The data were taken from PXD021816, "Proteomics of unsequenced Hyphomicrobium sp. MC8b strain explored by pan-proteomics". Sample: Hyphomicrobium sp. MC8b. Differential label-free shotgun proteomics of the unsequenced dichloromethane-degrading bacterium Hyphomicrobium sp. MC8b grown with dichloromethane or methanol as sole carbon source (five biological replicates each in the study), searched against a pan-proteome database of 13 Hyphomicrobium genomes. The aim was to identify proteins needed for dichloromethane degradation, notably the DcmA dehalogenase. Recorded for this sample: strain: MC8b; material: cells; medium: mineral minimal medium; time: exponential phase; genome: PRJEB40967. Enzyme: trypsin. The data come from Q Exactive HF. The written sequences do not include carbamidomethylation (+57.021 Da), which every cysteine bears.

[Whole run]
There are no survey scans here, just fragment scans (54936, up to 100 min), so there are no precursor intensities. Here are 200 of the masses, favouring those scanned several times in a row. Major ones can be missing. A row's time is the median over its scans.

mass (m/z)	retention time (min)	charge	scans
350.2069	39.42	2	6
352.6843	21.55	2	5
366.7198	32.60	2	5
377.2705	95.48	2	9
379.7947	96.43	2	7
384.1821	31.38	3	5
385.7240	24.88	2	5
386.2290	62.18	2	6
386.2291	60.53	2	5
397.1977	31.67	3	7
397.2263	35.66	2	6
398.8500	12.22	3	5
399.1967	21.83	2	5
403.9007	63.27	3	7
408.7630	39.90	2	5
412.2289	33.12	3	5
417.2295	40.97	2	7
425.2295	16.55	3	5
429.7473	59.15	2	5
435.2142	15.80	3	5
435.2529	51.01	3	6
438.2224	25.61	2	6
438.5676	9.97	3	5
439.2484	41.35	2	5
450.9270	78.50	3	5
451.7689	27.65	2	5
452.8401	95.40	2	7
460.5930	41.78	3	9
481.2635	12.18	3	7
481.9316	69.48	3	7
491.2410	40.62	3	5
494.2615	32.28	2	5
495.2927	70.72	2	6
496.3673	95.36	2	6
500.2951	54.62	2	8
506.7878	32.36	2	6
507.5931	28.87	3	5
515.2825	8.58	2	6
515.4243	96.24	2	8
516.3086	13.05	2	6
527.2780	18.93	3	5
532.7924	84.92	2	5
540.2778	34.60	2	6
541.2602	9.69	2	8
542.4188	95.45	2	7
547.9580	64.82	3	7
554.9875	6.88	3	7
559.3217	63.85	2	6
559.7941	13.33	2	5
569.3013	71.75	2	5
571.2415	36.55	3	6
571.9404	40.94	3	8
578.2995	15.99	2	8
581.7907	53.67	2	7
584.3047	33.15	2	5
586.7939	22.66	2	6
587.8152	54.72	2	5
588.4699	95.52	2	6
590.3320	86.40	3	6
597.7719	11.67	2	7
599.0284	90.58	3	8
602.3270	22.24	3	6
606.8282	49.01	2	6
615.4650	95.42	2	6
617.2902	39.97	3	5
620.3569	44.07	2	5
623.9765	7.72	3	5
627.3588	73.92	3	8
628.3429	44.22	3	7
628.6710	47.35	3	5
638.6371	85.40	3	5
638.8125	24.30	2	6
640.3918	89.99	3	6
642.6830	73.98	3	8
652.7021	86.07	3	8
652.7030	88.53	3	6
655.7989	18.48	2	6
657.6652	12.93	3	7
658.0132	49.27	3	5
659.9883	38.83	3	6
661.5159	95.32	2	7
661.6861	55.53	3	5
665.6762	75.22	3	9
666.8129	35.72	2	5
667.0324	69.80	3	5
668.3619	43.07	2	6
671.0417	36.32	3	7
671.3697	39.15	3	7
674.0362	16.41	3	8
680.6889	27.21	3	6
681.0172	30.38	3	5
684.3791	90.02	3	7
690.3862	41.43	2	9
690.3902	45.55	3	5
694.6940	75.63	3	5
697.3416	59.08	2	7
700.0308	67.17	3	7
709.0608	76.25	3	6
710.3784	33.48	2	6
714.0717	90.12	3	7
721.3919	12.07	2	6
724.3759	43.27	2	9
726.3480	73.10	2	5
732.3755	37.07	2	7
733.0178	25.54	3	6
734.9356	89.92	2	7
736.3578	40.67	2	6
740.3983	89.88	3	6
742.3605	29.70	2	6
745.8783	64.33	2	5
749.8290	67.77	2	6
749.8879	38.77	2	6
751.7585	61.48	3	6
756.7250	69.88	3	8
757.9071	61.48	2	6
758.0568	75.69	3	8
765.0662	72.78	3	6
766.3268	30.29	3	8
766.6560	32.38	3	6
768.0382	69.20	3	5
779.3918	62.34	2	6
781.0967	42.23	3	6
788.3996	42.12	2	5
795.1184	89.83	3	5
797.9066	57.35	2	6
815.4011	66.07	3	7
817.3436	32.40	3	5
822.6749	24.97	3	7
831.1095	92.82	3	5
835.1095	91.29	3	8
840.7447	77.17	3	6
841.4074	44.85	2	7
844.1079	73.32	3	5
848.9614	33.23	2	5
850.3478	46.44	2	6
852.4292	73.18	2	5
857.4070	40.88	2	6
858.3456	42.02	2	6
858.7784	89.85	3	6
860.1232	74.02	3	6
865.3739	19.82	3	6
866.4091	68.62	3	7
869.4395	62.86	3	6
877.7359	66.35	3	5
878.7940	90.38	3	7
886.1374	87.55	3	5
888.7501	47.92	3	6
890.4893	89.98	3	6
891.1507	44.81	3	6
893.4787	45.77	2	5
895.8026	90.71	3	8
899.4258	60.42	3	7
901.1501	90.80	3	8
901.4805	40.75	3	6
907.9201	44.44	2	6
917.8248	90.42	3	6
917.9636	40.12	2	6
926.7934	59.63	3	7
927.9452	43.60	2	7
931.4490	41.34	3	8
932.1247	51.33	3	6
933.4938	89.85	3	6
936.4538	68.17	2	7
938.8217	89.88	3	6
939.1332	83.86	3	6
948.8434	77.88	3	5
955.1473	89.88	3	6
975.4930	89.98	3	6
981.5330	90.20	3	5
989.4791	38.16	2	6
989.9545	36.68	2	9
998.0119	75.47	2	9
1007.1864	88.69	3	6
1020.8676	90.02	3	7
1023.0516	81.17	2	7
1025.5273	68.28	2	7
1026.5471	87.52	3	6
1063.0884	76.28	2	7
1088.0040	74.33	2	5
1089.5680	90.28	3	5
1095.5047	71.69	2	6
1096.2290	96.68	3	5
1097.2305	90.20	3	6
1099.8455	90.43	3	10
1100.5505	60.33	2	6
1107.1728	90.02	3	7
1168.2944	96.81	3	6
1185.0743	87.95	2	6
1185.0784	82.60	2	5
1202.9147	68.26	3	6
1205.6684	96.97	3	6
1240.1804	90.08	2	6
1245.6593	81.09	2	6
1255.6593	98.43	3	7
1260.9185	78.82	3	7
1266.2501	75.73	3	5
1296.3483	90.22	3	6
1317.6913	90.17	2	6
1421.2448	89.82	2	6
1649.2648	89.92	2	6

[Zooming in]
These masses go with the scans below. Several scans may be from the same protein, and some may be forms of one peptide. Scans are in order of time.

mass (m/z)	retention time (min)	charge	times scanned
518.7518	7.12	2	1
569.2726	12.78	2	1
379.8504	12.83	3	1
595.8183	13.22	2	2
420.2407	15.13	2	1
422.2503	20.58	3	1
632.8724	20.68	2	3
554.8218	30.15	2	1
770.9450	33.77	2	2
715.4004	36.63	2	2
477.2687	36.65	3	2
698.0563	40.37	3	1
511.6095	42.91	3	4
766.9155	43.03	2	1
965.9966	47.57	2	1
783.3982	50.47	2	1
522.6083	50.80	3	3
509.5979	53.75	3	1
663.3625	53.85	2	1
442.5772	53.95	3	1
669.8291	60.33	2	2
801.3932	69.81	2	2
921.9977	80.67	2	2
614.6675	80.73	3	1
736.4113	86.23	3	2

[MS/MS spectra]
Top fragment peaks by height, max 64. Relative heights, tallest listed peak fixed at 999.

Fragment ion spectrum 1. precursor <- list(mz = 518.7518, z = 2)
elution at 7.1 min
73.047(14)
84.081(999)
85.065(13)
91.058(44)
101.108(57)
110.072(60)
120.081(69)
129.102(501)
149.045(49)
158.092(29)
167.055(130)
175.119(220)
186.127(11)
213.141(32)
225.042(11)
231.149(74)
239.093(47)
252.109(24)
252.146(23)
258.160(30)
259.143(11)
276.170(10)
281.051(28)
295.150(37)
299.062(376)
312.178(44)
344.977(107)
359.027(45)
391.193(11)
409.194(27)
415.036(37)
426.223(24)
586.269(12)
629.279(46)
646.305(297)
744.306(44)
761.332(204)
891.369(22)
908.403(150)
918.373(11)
Fragment matches:
y1 +R 175.119
y2 +H 312.178
y3 +N 426.223
y4 2+ +Y 295.150
y5 +G 646.305
y6 +D 761.332
y7 +F 908.403
b2 +KF 276.170
b3 +D 391.193
y1-NH3 158.092
y3-NH3 409.194
y5-NH3 629.279
y6-NH3 744.306
y7-NH3 891.369
b2-H2O 258.160
b2-NH3 259.143
a1 101.108
imm. K-NH3 84.081
imm. H 110.072
imm. F 120.081
Possible peptides: {"KFDGYNHR": "99%"}
Source protein: ATP-dependent RNA helicase SUPV3L1/SUV3 (SAMN04488557_3139, A0A1I7NS09, Hyphomicrobium facile)

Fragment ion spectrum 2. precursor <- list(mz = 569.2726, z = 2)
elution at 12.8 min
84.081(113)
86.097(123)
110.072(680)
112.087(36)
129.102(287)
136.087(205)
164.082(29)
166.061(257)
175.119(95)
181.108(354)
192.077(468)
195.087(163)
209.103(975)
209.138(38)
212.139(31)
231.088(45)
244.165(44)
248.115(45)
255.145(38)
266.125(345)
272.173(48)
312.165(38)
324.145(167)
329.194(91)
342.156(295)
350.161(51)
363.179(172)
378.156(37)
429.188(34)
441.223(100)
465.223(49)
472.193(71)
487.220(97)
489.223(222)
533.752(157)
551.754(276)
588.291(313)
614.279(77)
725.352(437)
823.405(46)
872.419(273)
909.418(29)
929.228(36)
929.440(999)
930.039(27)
Fragment matches:
y1 +R 175.119
y2 +P 272.173
y3 +G 329.194
y4 +C 489.223
y5 +V 588.291
y6 +H 725.352
y6 2+ 363.179
y7 +F 872.419
y8 +G 929.440
y8 2+ 465.223
y9 2+ +H 533.752
b2 +AH 209.103
b3 +G 266.125
y2-NH3 255.145
y3-NH3 312.165
y4-NH3 472.193
b3-H2O 248.115
a2 181.108
HG internal 195.087
HGF internal 342.156
GFHV internal 441.223
imm. H 110.072
imm. R-NH3 112.087
Possible peptides: {"AHGFHVCGPR": "99%"}
Source protein: a variant or close relative of ATP-dependent RNA helicase SUPV3L1/SUV3 (SAMN04488557_3139, A0A1I7NS09, Hyphomicrobium facile)

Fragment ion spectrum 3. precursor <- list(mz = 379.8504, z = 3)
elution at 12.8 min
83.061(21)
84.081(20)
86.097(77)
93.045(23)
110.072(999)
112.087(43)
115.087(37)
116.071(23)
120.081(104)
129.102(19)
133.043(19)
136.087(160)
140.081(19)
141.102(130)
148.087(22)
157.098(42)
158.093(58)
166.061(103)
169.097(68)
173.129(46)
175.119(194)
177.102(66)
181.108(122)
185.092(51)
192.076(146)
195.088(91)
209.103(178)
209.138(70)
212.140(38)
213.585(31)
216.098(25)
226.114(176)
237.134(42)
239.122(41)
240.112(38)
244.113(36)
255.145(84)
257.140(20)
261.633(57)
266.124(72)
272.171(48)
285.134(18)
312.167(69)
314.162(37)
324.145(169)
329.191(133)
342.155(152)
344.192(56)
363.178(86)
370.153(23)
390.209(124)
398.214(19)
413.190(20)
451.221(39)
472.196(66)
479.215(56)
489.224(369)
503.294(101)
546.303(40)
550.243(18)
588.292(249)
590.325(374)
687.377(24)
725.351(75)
The same neutral mass as scan 2, in a different charge state and at about the same time. Shared peaks include that scan's b3, y1, y2, y3, y4, y5, y6 and y6 2+.
Fragment matches:
y1 +R 175.119
y2 +P 272.171
y3 +G 329.191
y4 +C 489.224
y5 +V 588.292
y6 +H 725.351
y6 2+ 363.178
b2 +AH 209.103
b3 +G 266.124
b4 +F 413.190
y1-NH3 158.093
y2-NH3 255.145
y3-NH3 312.167
y4-NH3 472.196
a2 181.108
HG internal 195.088
HV-CO internal 209.138
HV internal 237.134
FH-CO internal 257.140
FH internal 285.134
HGF internal 342.155
HGFH internal 479.215
imm. H 110.072
imm. R-NH3 112.087
imm. F 120.081
imm. C(cam) 133.043
Possible peptides: {"AHGFHVCGPR": "99%"}
Source protein: a variant or close relative of ATP-dependent RNA helicase SUPV3L1/SUV3 (SAMN04488557_3139, A0A1I7NS09, Hyphomicrobium facile)

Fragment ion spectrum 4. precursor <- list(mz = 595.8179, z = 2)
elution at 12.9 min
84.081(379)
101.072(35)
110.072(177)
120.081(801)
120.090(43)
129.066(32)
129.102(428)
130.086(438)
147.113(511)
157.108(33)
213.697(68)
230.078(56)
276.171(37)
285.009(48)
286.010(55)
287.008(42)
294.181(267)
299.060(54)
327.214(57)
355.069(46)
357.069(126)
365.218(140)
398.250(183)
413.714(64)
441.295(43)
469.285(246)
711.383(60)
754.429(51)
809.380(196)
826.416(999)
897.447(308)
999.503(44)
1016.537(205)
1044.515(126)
Fragment matches: no assignments
Possible peptides: unassigned

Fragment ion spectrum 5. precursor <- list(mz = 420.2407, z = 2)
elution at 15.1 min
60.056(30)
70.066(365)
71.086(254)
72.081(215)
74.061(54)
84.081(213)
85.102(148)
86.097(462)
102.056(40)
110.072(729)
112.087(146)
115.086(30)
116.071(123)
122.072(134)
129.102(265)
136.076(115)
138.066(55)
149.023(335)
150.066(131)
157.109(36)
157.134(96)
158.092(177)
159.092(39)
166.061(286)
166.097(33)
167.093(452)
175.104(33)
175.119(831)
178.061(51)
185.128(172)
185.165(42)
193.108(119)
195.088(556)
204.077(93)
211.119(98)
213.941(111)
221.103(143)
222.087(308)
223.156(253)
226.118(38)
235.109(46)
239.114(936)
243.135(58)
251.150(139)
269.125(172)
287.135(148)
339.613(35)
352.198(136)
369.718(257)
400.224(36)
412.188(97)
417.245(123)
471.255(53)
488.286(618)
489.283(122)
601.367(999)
Fragment matches:
y1 +R 175.119
y3 +IE 417.245
y4 +A 488.286
y5 +L 601.367
y6 2+ +H 369.718
b2 +TH 239.114
b3 +L 352.198
y1-H2O 157.109
y1-NH3 158.092
y2-NH3 287.135
y3-NH3 400.224
y4-NH3 471.255
b2-H2O 221.103
a1 74.061
a2 211.119
LA-CO internal 157.134
LA internal 185.128
HL-CO internal 223.156
IE internal 243.135
HL internal 251.150
imm. L/I 86.097
imm. E 102.056
imm. H 110.072
imm. R-NH3 112.087
Possible peptides: {"THLAIER": "98%"}
Source protein: ATP-dependent RNA helicase SUPV3L1/SUV3 (SAMN04488557_3139, A0A1I7NS09, Hyphomicrobium facile)

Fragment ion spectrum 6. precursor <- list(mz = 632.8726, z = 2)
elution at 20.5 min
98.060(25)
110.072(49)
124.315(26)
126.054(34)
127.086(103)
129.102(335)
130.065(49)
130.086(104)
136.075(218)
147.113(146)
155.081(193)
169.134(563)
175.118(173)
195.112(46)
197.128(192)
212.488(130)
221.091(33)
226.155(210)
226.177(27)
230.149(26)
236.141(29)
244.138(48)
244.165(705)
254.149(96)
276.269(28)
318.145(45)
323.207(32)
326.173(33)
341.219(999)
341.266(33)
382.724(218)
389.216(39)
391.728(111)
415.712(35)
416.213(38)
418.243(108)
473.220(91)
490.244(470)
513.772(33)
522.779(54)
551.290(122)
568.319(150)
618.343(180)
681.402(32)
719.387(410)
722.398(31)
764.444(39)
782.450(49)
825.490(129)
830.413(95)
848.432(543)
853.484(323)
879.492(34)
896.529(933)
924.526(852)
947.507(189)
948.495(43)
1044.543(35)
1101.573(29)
Fragment matches:
y1 +K 147.113
y2 +P 244.165
y3 +P 341.219
b2 +RS 244.138
b5 +PQV 568.319
b6 +I 681.402
b7 +T 782.450
b7 2+ 391.728
b8 +A 853.484
b9 +A 924.526
y1-H2O 129.102
y1-NH3 130.086
y2-H2O 226.155
y3-H2O 323.207
b5-NH3 551.290
b7-H2O 764.444
b7-H2O 2+ 382.724
b8-H2O 2+ 418.243
a8 825.490
a9 896.529
Possible peptides: {"RSPQVITAAPPK": "99%"}
Source protein: ATP-dependent RNA helicase SUPV3L1/SUV3 (SAMN04488557_3139, A0A1I7NS09, Hyphomicrobium facile)

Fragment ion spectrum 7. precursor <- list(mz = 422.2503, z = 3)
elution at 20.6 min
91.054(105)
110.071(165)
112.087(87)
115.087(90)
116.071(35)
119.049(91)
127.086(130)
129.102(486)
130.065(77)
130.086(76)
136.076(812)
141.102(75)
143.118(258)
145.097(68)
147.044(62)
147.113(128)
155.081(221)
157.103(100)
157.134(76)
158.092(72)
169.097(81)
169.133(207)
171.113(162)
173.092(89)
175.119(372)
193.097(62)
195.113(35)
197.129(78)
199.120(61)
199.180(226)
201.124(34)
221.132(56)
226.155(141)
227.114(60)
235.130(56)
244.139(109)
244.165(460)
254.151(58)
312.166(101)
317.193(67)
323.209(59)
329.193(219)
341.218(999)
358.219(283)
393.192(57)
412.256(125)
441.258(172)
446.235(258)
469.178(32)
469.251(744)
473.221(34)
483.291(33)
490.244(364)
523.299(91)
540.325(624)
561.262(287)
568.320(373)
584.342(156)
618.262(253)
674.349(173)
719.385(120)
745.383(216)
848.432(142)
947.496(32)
Same neutral mass as scan 6, at another charge and at about the same time. Recurring here: scan 6's b2, b5, y1, y2 and y3.
Fragment matches:
y1 +K 147.113
y2 +P 244.165
y3 +P 341.218
y3 2+ 171.113
y4 +A 412.256
y5 +A 483.291
y6 +T 584.342
b2 +RS 244.139
b4 +PQ 469.251
b4 2+ 235.130
b5 +V 568.320
y1-H2O 129.102
y1-NH3 130.086
y2-H2O 226.155
y3-H2O 323.209
b2-NH3 227.114
a4 441.258
a5 540.325
imm. R-NH3 112.087
Possible peptides: {"RSPQVITAAPPK": "99%"}
Source protein: ATP-dependent RNA helicase SUPV3L1/SUV3 (SAMN04488557_3139, A0A1I7NS09, Hyphomicrobium facile)
Apparently also in the isolation window: YGPVETKPMSR (3+), giving y1 175.119, y3 393.192, y4 490.244, y6 719.385, y7 848.432, y8 947.496

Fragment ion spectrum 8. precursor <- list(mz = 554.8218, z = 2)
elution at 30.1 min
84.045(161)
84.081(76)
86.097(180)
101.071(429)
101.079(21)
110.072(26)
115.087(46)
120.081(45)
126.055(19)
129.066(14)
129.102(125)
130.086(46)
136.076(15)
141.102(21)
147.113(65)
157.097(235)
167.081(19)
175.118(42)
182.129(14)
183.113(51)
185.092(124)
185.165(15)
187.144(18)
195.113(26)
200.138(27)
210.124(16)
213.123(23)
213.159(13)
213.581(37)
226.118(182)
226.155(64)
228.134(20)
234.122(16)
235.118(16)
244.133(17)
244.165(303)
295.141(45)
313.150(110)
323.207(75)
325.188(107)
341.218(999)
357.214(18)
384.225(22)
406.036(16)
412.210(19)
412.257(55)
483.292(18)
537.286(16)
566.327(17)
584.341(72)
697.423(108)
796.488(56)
Compared with scan 7, this peptide measures about 156.10 Da lighter. Shared peaks include scan 7's y1, y2, y3, y4, y5 and y6. Moved by the same mass: scan 7's b4 to 313.150 (b3 here).
Fragment matches:
y1 +K 147.113
y2 +P 244.165
y3 +P 341.218
y4 +A 412.257
y5 +A 483.292
y6 +T 584.341
y7 +I 697.423
y8 +V 796.488
b2 +SP 185.092
b3 +Q 313.150
y1-H2O 129.102
y1-NH3 130.086
y2-H2O 226.155
y3-H2O 323.207
y6-H2O 566.327
b2-H2O 167.081
b3-H2O 295.141
a2 157.097
VI-CO internal 185.165
PP internal 195.113
QV-CO internal 200.138
VI internal 213.159
PQ internal 226.118
QV internal 228.134
PQV internal 325.188
ITAA internal 357.214
imm. Q-NH3 84.045
imm. K-NH3 84.081
imm. L/I 86.097
imm. Q 101.071
Possible peptides: {"SPQVITAAPPK": "99%"}
Source protein: ATP-dependent RNA helicase SUPV3L1/SUV3 (SAMN04488557_3139, A0A1I7NS09, Hyphomicrobium facile)

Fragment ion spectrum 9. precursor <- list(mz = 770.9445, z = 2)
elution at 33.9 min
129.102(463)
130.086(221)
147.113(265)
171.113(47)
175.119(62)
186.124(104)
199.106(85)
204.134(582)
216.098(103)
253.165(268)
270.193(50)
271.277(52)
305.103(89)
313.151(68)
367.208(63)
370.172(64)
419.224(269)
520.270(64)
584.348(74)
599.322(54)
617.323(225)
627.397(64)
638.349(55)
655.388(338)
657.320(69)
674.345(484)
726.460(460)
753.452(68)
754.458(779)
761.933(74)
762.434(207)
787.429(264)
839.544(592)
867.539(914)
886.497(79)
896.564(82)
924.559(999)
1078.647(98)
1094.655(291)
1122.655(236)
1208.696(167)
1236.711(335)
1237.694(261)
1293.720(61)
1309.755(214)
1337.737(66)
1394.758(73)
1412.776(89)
Fragment matches:
y1 +K 147.113
y2 +G 204.134
y4 +NT 419.224
y5 +T 520.270
y6 +P 617.323
y7 +G 674.345
y8 +L 787.429
y9 +V 886.497
b2 +IR 270.193
b5 +NVT 584.348
b6 +A 655.388
b7 +V 754.458
b8 +L 867.539
b9 +G 924.559
b11 +PT 1122.655
b12 +N 1236.711
b13 +T 1337.737
b14 +G 1394.758
y1-H2O 129.102
y1-NH3 130.086
y2-H2O 186.124
y7-NH3 657.320
b2-NH3 253.165
b3-NH3 367.208
a7 726.460
a8 839.544
a9 896.564
a13 1309.755
prec-H2O 2+ 761.933
prec-NH3 2+ 762.434
AV internal 171.113
PT internal 199.106
TN internal 216.098
PTN internal 313.151
GPTN internal 370.172
Possible peptides: {"IRNVTAVLGPTNTGK": "99%"}
Source protein: ATP-dependent RNA helicase SUPV3L1/SUV3 (SAMN04488557_3139, A0A1I7NS09, Hyphomicrobium facile)

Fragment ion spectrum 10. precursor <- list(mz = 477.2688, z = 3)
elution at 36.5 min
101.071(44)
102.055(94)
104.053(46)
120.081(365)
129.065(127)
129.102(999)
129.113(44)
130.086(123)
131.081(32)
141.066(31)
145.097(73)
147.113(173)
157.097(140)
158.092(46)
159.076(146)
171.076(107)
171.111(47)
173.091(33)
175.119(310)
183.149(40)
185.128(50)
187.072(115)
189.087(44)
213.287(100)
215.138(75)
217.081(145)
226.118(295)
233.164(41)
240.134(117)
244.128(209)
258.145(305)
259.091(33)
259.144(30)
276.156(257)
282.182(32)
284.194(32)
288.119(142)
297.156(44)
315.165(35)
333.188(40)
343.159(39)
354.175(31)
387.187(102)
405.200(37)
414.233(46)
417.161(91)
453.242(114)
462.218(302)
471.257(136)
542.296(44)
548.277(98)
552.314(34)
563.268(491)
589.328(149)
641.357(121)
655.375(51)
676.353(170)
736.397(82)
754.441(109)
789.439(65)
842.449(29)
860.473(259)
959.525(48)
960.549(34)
Fragment matches:
y1 +K 147.113
y2 +E 276.156
y3 +E 405.200
y4 +G 462.218
y5 +T 563.268
y6 +I 676.353
y7 +L 789.439
y8 +A 860.473
y9 +V 959.525
b2 +VG 157.097
b4 +AD 343.159
b5 +K 471.257
b7 +VA 641.357
b8 +L 754.441
y1-NH3 130.086
y2-H2O 258.145
y3-H2O 387.187
y8-H2O 842.449
b5-H2O 453.242
b6-H2O 552.314
a2 129.102
a4 315.165
GA-CO internal 101.071
GA internal 129.065
TG-CO internal 131.081
TG-H2O internal 141.066
TG internal 159.076
VA internal 171.111
AL internal 185.128
AD internal 187.072
IT internal 215.138
DK internal 244.128
EE internal 259.091
TGE internal 288.119
ADKV internal 414.233
TGEE internal 417.161
imm. E 102.055
Possible peptides: {"VGADKVALITGEEK": "99%"}
Source protein: ATP-dependent RNA helicase SUPV3L1/SUV3 (SAMN04488557_3139, A0A1I7NS09, Hyphomicrobium facile)

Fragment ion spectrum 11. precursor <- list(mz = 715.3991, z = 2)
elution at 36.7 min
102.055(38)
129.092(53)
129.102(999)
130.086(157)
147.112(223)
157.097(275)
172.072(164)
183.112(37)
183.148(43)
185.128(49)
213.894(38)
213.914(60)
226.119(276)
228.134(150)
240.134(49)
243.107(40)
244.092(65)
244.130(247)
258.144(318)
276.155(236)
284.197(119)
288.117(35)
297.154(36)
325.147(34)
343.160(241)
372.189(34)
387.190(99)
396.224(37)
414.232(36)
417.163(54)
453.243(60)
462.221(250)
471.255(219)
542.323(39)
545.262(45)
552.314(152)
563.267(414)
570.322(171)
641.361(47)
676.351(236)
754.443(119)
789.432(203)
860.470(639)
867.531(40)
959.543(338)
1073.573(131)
Same neutral mass as scan 10, at another charge and at about the same time. Shared peaks include that scan's y1, y2, y4, y5, y6, y7, y8 and y9.
Fragment matches:
y1 +K 147.112
y2 +E 276.155
y4 +GE 462.221
y5 +T 563.267
y6 +I 676.351
y7 +L 789.432
y8 +A 860.470
y9 +V 959.543
b2 +VG 157.097
b3 +A 228.134
b4 +D 343.160
b5 +K 471.255
b6 +V 570.322
b7 +A 641.361
b8 +L 754.443
b9 +I 867.531
y1-NH3 130.086
y2-H2O 258.144
y3-H2O 387.190
b4-H2O 325.147
b5-H2O 453.243
b6-H2O 552.314
a2 129.102
AL internal 185.128
GAD internal 244.092
DK internal 244.130
VAL internal 284.197
TGE internal 288.117
GADK internal 372.189
ADKV internal 414.232
TGEE internal 417.163
imm. E 102.055
Possible peptides: {"VGADKVALITGEEK": "99%"}
Source protein: ATP-dependent RNA helicase SUPV3L1/SUV3 (SAMN04488557_3139, A0A1I7NS09, Hyphomicrobium facile)

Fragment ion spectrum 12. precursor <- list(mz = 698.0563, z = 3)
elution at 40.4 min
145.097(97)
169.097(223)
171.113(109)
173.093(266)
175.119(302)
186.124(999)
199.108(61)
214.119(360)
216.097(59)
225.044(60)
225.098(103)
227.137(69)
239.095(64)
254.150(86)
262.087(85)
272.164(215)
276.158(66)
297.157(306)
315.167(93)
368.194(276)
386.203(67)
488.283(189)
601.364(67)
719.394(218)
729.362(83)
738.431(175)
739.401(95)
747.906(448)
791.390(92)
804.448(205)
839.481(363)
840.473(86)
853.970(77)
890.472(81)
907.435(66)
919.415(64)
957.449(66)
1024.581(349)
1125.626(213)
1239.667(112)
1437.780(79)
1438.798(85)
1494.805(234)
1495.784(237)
Relative to scan 5, the neutral mass is about 1252.68 Da heavier. The peaks in common include scan 5's y1, y4 and y5.
Fragment matches:
y1 +R 175.119
y4 +AIE 488.283
y5 +L 601.364
y6 +H 738.431
y7 +T 839.481
y9 +GK 1024.581
y10 +T 1125.626
y11 +N 1239.667
y13 +PT 1437.780
y13 2+ 719.394
y14 +G 1494.805
y14 2+ 747.906
y15 2+ +L 804.448
y16 2+ +V 853.970
b2 +NV 214.119
b3 +T 315.167
b4 +A 386.203
y14-NH3 2+ 739.401
b3-H2O 297.157
b4-H2O 368.194
a2 186.124
TA-CO internal 145.097
AV internal 171.113
TA internal 173.093
PT internal 199.108
TN internal 216.097
Possible peptides: {"NVTAVLGPTNTGKTHLAIER": "99%"}
Source protein: ATP-dependent RNA helicase SUPV3L1/SUV3 (SAMN04488557_3139, A0A1I7NS09, Hyphomicrobium facile)

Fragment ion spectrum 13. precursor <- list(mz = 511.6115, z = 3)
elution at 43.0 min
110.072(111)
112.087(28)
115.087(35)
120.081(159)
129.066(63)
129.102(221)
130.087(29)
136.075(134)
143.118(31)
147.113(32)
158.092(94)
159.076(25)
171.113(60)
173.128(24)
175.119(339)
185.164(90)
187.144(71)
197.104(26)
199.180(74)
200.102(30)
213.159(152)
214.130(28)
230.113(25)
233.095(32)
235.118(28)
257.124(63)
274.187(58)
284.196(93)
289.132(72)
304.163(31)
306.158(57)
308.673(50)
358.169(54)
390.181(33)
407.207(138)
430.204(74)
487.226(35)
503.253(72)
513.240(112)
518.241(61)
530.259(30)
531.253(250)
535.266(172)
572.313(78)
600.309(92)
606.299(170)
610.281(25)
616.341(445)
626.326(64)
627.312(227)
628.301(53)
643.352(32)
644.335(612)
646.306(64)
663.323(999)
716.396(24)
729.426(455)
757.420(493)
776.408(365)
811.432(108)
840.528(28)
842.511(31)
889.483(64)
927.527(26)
Fragment matches:
y1 +R 175.119
y2 +M 306.158
y3 +T 407.207
y4 +Q 535.266
y5 +A 606.299
y6 +G 663.323
y7 +L 776.408
b2 +GR 214.130
b4 +SE 430.204
b5 +T 531.253
b6 +L 644.335
b7 +L 757.420
b9 +LG 927.527
y1-NH3 158.092
y2-NH3 289.132
y3-NH3 390.181
y4-NH3 518.241
b2-NH3 197.104
b5-H2O 513.240
b5-H2O 2+ 257.124
b6-H2O 626.326
b6-NH3 627.312
a5 503.253
a6 616.341
a7 729.426
GA internal 129.066
LG-CO internal 143.118
LG internal 171.113
AQ internal 200.102
QT internal 230.113
TM internal 233.095
LLG internal 284.196
GAQT internal 358.169
imm. R-NH3 112.087
Possible peptides: {"GRSETLLLGAQTMR": "99%"}
Source protein: ATP-dependent RNA helicase SUPV3L1/SUV3 (SAMN04488557_3139, A0A1I7NS09, Hyphomicrobium facile)

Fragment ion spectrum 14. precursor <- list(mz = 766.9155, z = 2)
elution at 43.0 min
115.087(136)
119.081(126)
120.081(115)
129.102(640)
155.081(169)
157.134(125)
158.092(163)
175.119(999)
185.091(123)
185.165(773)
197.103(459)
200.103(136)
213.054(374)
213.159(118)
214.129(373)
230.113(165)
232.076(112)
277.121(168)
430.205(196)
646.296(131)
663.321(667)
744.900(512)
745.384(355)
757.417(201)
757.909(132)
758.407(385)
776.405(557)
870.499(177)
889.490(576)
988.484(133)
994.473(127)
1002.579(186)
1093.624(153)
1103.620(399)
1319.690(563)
The same neutral mass as scan 13, in a different charge state and at about the same time. Shared peaks include scan 13's b2, b4, b7, y1, y6 and y7.
Fragment matches:
y1 +R 175.119
y6 663.321
y7 +L 776.405
y8 +L 889.490
y9 +L 1002.579
y10 +T 1103.620
y12 +SE 1319.690
b2 +GR 214.129
b4 +SE 430.205
b7 +TLL 757.417
b8 +L 870.499
y1-NH3 158.092
y6-NH3 646.296
b2-NH3 197.103
prec-H2O 2+ 757.909
AQ internal 200.103
QT internal 230.113
Possible peptides: {"GRSETLLLGAQTMR": "99%"}
Source protein: ATP-dependent RNA helicase SUPV3L1/SUV3 (SAMN04488557_3139, A0A1I7NS09, Hyphomicrobium facile)

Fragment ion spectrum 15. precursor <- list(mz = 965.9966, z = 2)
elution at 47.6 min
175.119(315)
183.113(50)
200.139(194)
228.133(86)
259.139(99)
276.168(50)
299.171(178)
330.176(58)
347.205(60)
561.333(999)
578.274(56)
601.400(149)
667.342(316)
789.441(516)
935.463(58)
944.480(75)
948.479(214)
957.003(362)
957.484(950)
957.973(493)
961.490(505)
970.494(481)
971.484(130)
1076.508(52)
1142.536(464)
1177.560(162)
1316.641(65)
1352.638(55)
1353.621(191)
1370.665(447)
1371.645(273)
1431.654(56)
Fragment matches:
y1 +R 175.119
y2 +T 276.168
y3 +A 347.205
y5 +TL 561.333
y7 +ID 789.441
y9 +GD 961.490
y10 +D 1076.508
y11 +T 1177.560
y12 2+ +R 667.342
b2 +QV 228.133
b3 +A 299.171
b9 970.494
b11 +GD 1142.536
b13 +ID 1370.665
y2-NH3 259.139
y3-NH3 330.176
y9-NH3 944.480
y12-NH3 1316.641
y13-NH3 1431.654
b13-H2O 1352.638
b13-NH3 1353.621
a2 200.139
prec-H2O 2+ 957.003
prec-NH3 2+ 957.484
Possible peptides: {"QVALADRTDGDIDTLATR": "99%"}
Source protein: a variant or close relative of ATP-dependent RNA helicase SUPV3L1/SUV3 (SAMN04488557_3139, A0A1I7NS09, Hyphomicrobium facile)

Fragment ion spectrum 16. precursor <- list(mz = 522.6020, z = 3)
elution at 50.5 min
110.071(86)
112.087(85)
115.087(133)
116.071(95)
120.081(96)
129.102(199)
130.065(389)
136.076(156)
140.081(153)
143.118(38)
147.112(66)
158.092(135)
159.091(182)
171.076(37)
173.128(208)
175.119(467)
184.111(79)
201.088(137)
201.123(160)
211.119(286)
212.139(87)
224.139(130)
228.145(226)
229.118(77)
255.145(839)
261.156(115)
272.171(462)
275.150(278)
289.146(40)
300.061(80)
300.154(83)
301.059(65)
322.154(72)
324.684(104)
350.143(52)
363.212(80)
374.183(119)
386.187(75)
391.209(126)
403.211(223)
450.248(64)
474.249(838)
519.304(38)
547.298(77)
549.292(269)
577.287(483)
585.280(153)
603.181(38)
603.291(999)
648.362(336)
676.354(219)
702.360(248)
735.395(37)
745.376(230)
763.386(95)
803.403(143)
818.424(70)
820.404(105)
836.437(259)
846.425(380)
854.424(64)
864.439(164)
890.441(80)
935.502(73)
Fragment matches:
y1 +R 175.119
y2 +P 272.171
y3 +M 403.211
y4 +A 474.249
y5 +E 603.291
y6 +V 702.360
y7 +T 803.403
y8 +S 890.441
b2 +AR 228.145
b3 +Y 391.209
b4 +W 577.287
b4 2+ 289.146
b5 +V 676.354
b6 +S 763.386
b7 +T 864.439
y1-NH3 158.092
y2-NH3 255.145
y3-NH3 386.187
y5-H2O 585.280
b2-NH3 211.119
b3-NH3 374.183
b6-H2O 745.376
b7-H2O 846.425
a3 363.212
a4 549.292
a5 648.362
a6 735.395
a7 836.437
TV-CO internal 173.128
EA internal 201.088
TV internal 201.123
VE internal 229.118
VEA internal 300.154
imm. R-NH3 112.087
imm. Y 136.076
imm. W 159.091
Possible peptides: {"ARYWVSTVEAMPR": "99%"}
Source protein: ATP-dependent RNA helicase SUPV3L1/SUV3 (SAMN04488557_3139, A0A1I7NS09, Hyphomicrobium facile)

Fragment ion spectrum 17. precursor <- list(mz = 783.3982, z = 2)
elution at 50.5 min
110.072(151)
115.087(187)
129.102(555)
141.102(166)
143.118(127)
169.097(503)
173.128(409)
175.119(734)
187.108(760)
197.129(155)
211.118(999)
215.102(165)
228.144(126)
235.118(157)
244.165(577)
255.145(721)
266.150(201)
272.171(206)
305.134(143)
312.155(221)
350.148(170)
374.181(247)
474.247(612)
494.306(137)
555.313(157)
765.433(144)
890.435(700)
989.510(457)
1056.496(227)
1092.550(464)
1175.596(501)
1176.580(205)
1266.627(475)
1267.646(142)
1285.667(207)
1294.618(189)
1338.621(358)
Same neutral mass as scan 16, at another charge and at about the same time. The peaks in common include that scan's b2, y1, y2, y4 and y8.
Fragment matches:
y1 +R 175.119
y2 +P 272.171
y4 +AM 474.247
y8 890.435
y9 +V 989.510
y10 +W 1175.596
b2 +AR 228.144
b9 1092.550
b11 +AM 1294.618
y2-NH3 255.145
b2-NH3 211.118
b3-NH3 374.181
a11 1266.627
VS-H2O internal 169.097
VS internal 187.108
YW internal 350.148
Possible peptides: {"ARYWVSTVEAMPR": "99%"}
Source protein: ATP-dependent RNA helicase SUPV3L1/SUV3 (SAMN04488557_3139, A0A1I7NS09, Hyphomicrobium facile)

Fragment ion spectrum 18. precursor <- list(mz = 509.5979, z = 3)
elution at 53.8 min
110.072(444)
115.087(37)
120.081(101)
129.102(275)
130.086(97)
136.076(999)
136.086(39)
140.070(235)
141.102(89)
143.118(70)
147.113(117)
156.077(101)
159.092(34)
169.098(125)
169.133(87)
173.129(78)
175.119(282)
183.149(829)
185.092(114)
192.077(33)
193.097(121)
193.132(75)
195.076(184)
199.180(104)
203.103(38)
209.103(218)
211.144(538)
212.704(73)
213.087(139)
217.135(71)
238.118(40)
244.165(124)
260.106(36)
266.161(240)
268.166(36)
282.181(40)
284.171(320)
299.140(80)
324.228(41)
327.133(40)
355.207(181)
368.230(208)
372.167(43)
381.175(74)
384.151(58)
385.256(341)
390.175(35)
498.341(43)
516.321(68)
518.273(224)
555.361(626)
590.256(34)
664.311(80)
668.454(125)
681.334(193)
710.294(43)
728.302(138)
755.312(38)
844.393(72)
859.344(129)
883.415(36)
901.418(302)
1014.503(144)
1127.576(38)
Fragment matches:
y1 +R 175.119
y3 +PL 385.256
y3 2+ 193.132
y4 +L 498.341
y5 +G 555.361
b7 728.302
b8 +M 859.344
y3-NH3 368.230
b7-H2O 710.294
GLP internal 268.166
LPL internal 324.228
imm. H 110.072
Possible peptides: {"M[Oxidation]LGHESGMIGLPLR": "85%", "something else": "15%"}
Source protein: ATP-dependent RNA helicase SUPV3L1/SUV3 (SAMN04488557_3139, A0A1I7NS09, Hyphomicrobium facile)

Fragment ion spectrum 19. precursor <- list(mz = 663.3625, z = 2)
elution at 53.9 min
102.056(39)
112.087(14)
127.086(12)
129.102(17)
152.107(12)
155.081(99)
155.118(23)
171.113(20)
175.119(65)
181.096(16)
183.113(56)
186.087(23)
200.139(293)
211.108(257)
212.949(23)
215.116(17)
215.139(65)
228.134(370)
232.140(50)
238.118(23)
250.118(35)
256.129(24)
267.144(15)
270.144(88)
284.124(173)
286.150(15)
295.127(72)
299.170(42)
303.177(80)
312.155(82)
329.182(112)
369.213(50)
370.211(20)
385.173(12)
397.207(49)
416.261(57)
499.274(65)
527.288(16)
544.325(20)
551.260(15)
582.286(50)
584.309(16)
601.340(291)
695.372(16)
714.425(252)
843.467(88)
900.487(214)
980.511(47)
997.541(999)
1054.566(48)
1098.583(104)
Fragment matches:
y1 +R 175.119
y2 +G 232.140
y3 +A 303.177
y4 +I 416.261
y5 +Q 544.325
y6 +G 601.340
y7 +I 714.425
y8 +E 843.467
y9 +G 900.487
y10 +P 997.541
y10 2+ 499.274
y11 +T 1098.583
b2 +NL 228.134
b3 +T 329.182
y2-NH3 215.116
y3-NH3 286.150
y5-NH3 527.288
y6-NH3 584.309
y10-NH3 980.511
b2-NH3 211.108
b3-NH3 312.155
a2 200.139
PG-CO internal 127.086
PG internal 155.081
IG internal 171.113
GQ internal 186.087
LT internal 215.139
TPG-H2O internal 238.118
TPG internal 256.129
PGE internal 284.124
IGQ internal 299.170
LTPG internal 369.213
GQIA internal 370.211
TPGE internal 385.173
PGEI internal 397.207
PGEIGQ internal 582.286
imm. E 102.056
imm. R-NH3 112.087
Possible peptides: {"NLTPGEIGQIAGR": "99%"}
Source protein: a variant or close relative of ATP-dependent RNA helicase SUPV3L1/SUV3 (SAMN04488557_3139, A0A1I7NS09, Hyphomicrobium facile)

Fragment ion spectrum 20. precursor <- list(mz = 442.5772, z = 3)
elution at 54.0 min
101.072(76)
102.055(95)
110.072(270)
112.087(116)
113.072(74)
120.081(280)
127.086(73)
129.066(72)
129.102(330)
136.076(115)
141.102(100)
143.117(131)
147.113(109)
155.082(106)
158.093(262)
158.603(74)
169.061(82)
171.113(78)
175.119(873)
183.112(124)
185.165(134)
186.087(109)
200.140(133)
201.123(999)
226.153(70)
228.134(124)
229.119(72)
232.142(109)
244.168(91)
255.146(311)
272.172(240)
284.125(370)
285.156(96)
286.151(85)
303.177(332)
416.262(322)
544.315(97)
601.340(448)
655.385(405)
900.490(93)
The same neutral mass as scan 19, at another charge and at about the same time. Recurring here: that scan's b2, y1, y2, y3, y4, y5, y6 and y9.
Fragment matches:
y1 +R 175.119
y2 +G 232.142
y3 +A 303.177
y4 +I 416.262
y5 +Q 544.315
y6 +G 601.340
y9 +GEI 900.490
b2 +NL 228.134
y1-NH3 158.093
y3-NH3 286.151
a2 200.140
PGE internal 284.125
imm. Q 101.072
imm. E 102.055
imm. R-NH3 112.087
Possible peptides: {"NLTPGEIGQIAGR": "99%"}
Source protein: a variant or close relative of ATP-dependent RNA helicase SUPV3L1/SUV3 (SAMN04488557_3139, A0A1I7NS09, Hyphomicrobium facile)

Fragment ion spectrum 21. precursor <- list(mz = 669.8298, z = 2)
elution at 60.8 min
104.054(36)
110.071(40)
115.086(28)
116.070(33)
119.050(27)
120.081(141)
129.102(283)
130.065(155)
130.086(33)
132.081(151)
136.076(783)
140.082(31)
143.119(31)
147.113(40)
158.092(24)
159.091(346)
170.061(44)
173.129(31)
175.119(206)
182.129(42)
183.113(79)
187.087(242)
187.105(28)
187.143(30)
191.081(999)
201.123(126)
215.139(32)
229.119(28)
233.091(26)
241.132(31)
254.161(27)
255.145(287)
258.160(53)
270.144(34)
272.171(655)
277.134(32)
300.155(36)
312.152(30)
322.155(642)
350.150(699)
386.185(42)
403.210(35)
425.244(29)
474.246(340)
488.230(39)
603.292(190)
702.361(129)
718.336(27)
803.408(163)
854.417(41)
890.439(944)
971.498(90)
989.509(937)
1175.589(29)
Compared with scan 17, this peptide measures about 227.14 Da lighter. Recurring here: that scan's y1, y2, y4, y8, y9 and y10.
Fragment matches:
y1 +R 175.119
y2 +P 272.171
y3 +M 403.210
y4 +A 474.246
y5 +E 603.292
y6 +V 702.361
y7 +T 803.408
y8 +S 890.439
y9 +V 989.509
y10 +W 1175.589
b2 +YW 350.150
y1-NH3 158.092
y2-H2O 254.161
y2-NH3 255.145
y3-NH3 386.185
y9-H2O 971.498
a2 322.155
TV-CO internal 173.129
TV-H2O internal 183.113
TV internal 201.123
VE internal 229.119
VEA internal 300.155
imm. M 104.054
imm. Y 136.076
imm. W 159.091
Possible peptides: {"YWVSTVEAMPR": "99%"}
Source protein: ATP-dependent RNA helicase SUPV3L1/SUV3 (SAMN04488557_3139, A0A1I7NS09, Hyphomicrobium facile)

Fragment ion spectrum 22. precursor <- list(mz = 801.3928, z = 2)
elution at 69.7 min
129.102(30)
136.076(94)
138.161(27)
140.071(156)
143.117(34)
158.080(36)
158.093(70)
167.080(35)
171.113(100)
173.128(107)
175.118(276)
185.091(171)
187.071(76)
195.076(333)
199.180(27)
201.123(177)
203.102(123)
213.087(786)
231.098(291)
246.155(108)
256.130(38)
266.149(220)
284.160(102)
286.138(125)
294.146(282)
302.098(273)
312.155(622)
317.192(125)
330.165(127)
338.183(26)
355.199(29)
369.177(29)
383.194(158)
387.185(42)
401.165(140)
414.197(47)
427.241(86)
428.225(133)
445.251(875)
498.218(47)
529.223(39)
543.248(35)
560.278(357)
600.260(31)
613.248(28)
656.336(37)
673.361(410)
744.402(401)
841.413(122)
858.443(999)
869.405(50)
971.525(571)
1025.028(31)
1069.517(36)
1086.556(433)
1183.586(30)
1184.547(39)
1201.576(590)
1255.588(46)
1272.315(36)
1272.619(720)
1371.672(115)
Fragment matches: no assignments
Possible peptides: not identified

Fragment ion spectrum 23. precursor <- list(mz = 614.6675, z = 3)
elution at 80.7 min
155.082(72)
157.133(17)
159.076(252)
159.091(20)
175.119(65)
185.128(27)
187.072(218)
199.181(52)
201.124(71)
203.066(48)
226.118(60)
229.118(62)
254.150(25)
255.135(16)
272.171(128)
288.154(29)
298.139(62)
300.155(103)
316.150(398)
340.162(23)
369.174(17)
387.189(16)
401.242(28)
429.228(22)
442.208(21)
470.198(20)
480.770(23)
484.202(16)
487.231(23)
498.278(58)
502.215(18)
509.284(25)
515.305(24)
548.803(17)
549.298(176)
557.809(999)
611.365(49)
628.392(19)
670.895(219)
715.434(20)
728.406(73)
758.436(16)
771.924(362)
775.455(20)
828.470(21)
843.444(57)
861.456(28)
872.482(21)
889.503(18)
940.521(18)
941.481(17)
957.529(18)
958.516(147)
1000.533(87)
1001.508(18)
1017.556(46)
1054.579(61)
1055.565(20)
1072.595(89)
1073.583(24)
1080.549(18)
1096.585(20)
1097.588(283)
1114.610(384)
Fragment matches:
y1 +R 175.119
y2 +P 272.171
y4 +SR 515.305
y5 +I 628.392
y6 +F 775.455
y7 +N 889.503
y8 2+ +A 480.770
y9 +G 1017.556
y9 2+ 509.284
y10 +P 1114.610
y10 2+ 557.809
y12 2+ +LI 670.895
y13 2+ +D 728.406
y14 2+ +S 771.924
y15 2+ +I 828.470
b2 +DA 187.072
b3 +I 300.155
b4 +S 387.189
b5 +D 502.215
y4-NH3 498.278
y5-NH3 611.365
y6-NH3 758.436
y7-NH3 872.482
y9-NH3 1000.533
y10-NH3 1097.588
y10-H2O 2+ 548.803
y10-NH3 2+ 549.298
b4-H2O 369.174
b5-H2O 484.202
a2 159.076
PG internal 155.082
AI-CO internal 157.133
AI internal 185.128
IS internal 201.124
SD internal 203.066
PGA internal 226.118
DL internal 229.118
ISD-H2O internal 298.139
ISD internal 316.150
PGAN internal 340.162
PGANF internal 487.231
Possible peptides: {"DAISDLIPGANFISRPR": "99%"}
Source protein: a variant or close relative of ATP-dependent RNA helicase SUPV3L1/SUV3 (SAMN04488557_3139, A0A1I7NS09, Hyphomicrobium facile)

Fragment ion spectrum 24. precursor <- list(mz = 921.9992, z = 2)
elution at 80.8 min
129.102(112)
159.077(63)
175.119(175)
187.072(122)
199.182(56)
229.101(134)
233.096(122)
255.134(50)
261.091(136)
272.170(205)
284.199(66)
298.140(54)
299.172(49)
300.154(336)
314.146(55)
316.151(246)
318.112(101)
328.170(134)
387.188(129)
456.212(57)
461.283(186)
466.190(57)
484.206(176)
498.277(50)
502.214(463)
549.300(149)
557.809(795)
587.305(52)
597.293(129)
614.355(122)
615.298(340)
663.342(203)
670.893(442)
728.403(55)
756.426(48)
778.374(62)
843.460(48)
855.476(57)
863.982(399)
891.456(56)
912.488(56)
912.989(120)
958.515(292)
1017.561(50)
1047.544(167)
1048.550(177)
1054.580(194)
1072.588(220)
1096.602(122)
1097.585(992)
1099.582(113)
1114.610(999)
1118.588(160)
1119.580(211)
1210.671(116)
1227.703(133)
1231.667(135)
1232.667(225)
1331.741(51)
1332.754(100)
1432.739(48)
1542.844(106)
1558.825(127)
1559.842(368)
Fragment matches:
y1 +R 175.119
y2 +P 272.170
y9 1017.561
y10 +P 1114.610
y10 2+ 557.809
y11 +I 1227.703
y11 2+ 614.355
y12 2+ +L 670.893
y13 2+ +D 728.403
y14 +S 1542.844
y16 2+ +AI 863.982
b2 +DA 187.072
b3 +I 300.154
b4 +S 387.188
b5 +D 502.214
b6 +L 615.298
y4-NH3 498.277
y10-H2O 1096.602
y10-NH3 1097.585
y10-NH3 2+ 549.300
y11-NH3 1210.671
y16-NH3 2+ 855.476
b5-H2O 484.206
b6-H2O 597.293
a2 159.077
a6 587.305
prec-H2O 2+ 912.488
prec-NH3 2+ 912.989
ISD-H2O internal 298.140
ISD internal 316.151
Possible peptides: {"DAISDLIPGANFISRPR selected as M+1": "99%"}
Source protein: a variant or close relative of ATP-dependent RNA helicase SUPV3L1/SUV3 (SAMN04488557_3139, A0A1I7NS09, Hyphomicrobium facile)

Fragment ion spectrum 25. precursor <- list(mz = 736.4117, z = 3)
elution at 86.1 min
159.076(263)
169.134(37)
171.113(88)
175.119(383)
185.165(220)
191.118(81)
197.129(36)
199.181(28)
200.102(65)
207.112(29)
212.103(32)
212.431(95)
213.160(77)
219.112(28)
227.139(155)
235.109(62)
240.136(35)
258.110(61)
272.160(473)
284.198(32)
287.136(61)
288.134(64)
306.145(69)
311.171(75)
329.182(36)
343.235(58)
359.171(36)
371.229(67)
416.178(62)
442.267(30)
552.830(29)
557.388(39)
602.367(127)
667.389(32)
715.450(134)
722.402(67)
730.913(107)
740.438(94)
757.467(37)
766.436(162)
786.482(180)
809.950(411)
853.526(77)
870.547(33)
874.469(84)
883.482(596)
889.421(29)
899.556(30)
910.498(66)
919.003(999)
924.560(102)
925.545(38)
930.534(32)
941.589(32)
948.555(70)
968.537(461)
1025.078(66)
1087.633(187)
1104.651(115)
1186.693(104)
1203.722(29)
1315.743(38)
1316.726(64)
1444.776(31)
Fragment matches:
y1 +R 175.119
y4 +LIR 557.388
y6 +AE 757.467
y7 +L 870.547
y8 +A 941.589
y9 +Y 1104.651
y9 2+ 552.830
y10 +V 1203.722
y10 2+ 602.367
y17 2+ 968.537
y18 2+ +I 1025.078
b2 +SA 159.076
b3 +I 272.160
y6-NH3 740.438
y7-NH3 853.526
y8-NH3 924.560
y9-NH3 1087.633
y10-NH3 1186.693
SAQ internal 287.136
AFS-H2O internal 288.134
AFS internal 306.145
Possible peptides: {"SAIIAFSAQDVYALAELIRR": "90%"}
Source protein: a variant or close relative of ATP-dependent RNA helicase SUPV3L1/SUV3 (SAMN04488557_3139, A0A1I7NS09, Hyphomicrobium facile)

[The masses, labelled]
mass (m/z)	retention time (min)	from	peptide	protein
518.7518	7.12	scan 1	KFDGYNHR	ATP-dependent RNA helicase SUPV3L1/SUV3 (A0A1I7NS09)
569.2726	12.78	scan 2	AHGFHVCGPR	a variant or close relative of ATP-dependent RNA helicase SUPV3L1/SUV3 (A0A1I7NS09)
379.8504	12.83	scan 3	AHGFHVCGPR	a variant or close relative of ATP-dependent RNA helicase SUPV3L1/SUV3 (A0A1I7NS09)
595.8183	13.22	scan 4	not assigned	-
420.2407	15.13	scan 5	THLAIER	ATP-dependent RNA helicase SUPV3L1/SUV3 (A0A1I7NS09)
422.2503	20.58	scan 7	RSPQVITAAPPK	ATP-dependent RNA helicase SUPV3L1/SUV3 (A0A1I7NS09)
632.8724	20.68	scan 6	RSPQVITAAPPK	ATP-dependent RNA helicase SUPV3L1/SUV3 (A0A1I7NS09)
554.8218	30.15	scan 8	SPQVITAAPPK	ATP-dependent RNA helicase SUPV3L1/SUV3 (A0A1I7NS09)
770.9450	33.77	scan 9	IRNVTAVLGPTNTGK	ATP-dependent RNA helicase SUPV3L1/SUV3 (A0A1I7NS09)
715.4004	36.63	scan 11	VGADKVALITGEEK	ATP-dependent RNA helicase SUPV3L1/SUV3 (A0A1I7NS09)
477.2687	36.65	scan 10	VGADKVALITGEEK	ATP-dependent RNA helicase SUPV3L1/SUV3 (A0A1I7NS09)
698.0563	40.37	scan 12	NVTAVLGPTNTGKTHLAIER	ATP-dependent RNA helicase SUPV3L1/SUV3 (A0A1I7NS09)
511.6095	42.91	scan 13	GRSETLLLGAQTMR	ATP-dependent RNA helicase SUPV3L1/SUV3 (A0A1I7NS09)
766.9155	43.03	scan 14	GRSETLLLGAQTMR	ATP-dependent RNA helicase SUPV3L1/SUV3 (A0A1I7NS09)
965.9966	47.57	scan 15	QVALADRTDGDIDTLATR	a variant or close relative of ATP-dependent RNA helicase SUPV3L1/SUV3 (A0A1I7NS09)
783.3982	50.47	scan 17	ARYWVSTVEAMPR	ATP-dependent RNA helicase SUPV3L1/SUV3 (A0A1I7NS09)
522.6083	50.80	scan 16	ARYWVSTVEAMPR	ATP-dependent RNA helicase SUPV3L1/SUV3 (A0A1I7NS09)
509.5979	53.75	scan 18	M[Oxidation]LGHESGMIGLPLR	ATP-dependent RNA helicase SUPV3L1/SUV3 (A0A1I7NS09)
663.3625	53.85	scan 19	NLTPGEIGQIAGR	a variant or close relative of ATP-dependent RNA helicase SUPV3L1/SUV3 (A0A1I7NS09)
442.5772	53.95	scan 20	NLTPGEIGQIAGR	a variant or close relative of ATP-dependent RNA helicase SUPV3L1/SUV3 (A0A1I7NS09)
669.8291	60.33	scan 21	YWVSTVEAMPR	ATP-dependent RNA helicase SUPV3L1/SUV3 (A0A1I7NS09)
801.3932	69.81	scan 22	not assigned	-
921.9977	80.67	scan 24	DAISDLIPGANFISRPR selected as M+1	a variant or close relative of ATP-dependent RNA helicase SUPV3L1/SUV3 (A0A1I7NS09)
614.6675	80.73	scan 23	DAISDLIPGANFISRPR	a variant or close relative of ATP-dependent RNA helicase SUPV3L1/SUV3 (A0A1I7NS09)
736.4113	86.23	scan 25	SAIIAFSAQDVYALAELIRR	a variant or close relative of ATP-dependent RNA helicase SUPV3L1/SUV3 (A0A1I7NS09)

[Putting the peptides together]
- Scans 1, 2, 3, 5, 6, 7, 8, 9, 10, 11, 12, 13, 14, 15, 16, 17, 18, 19, 20, 21, 23, 24 and 25: 16 peptides of ATP-dependent RNA helicase SUPV3L1/SUV3 (SAMN04488557_3139, A0A1I7NS09, Hyphomicrobium facile) or of its close relatives.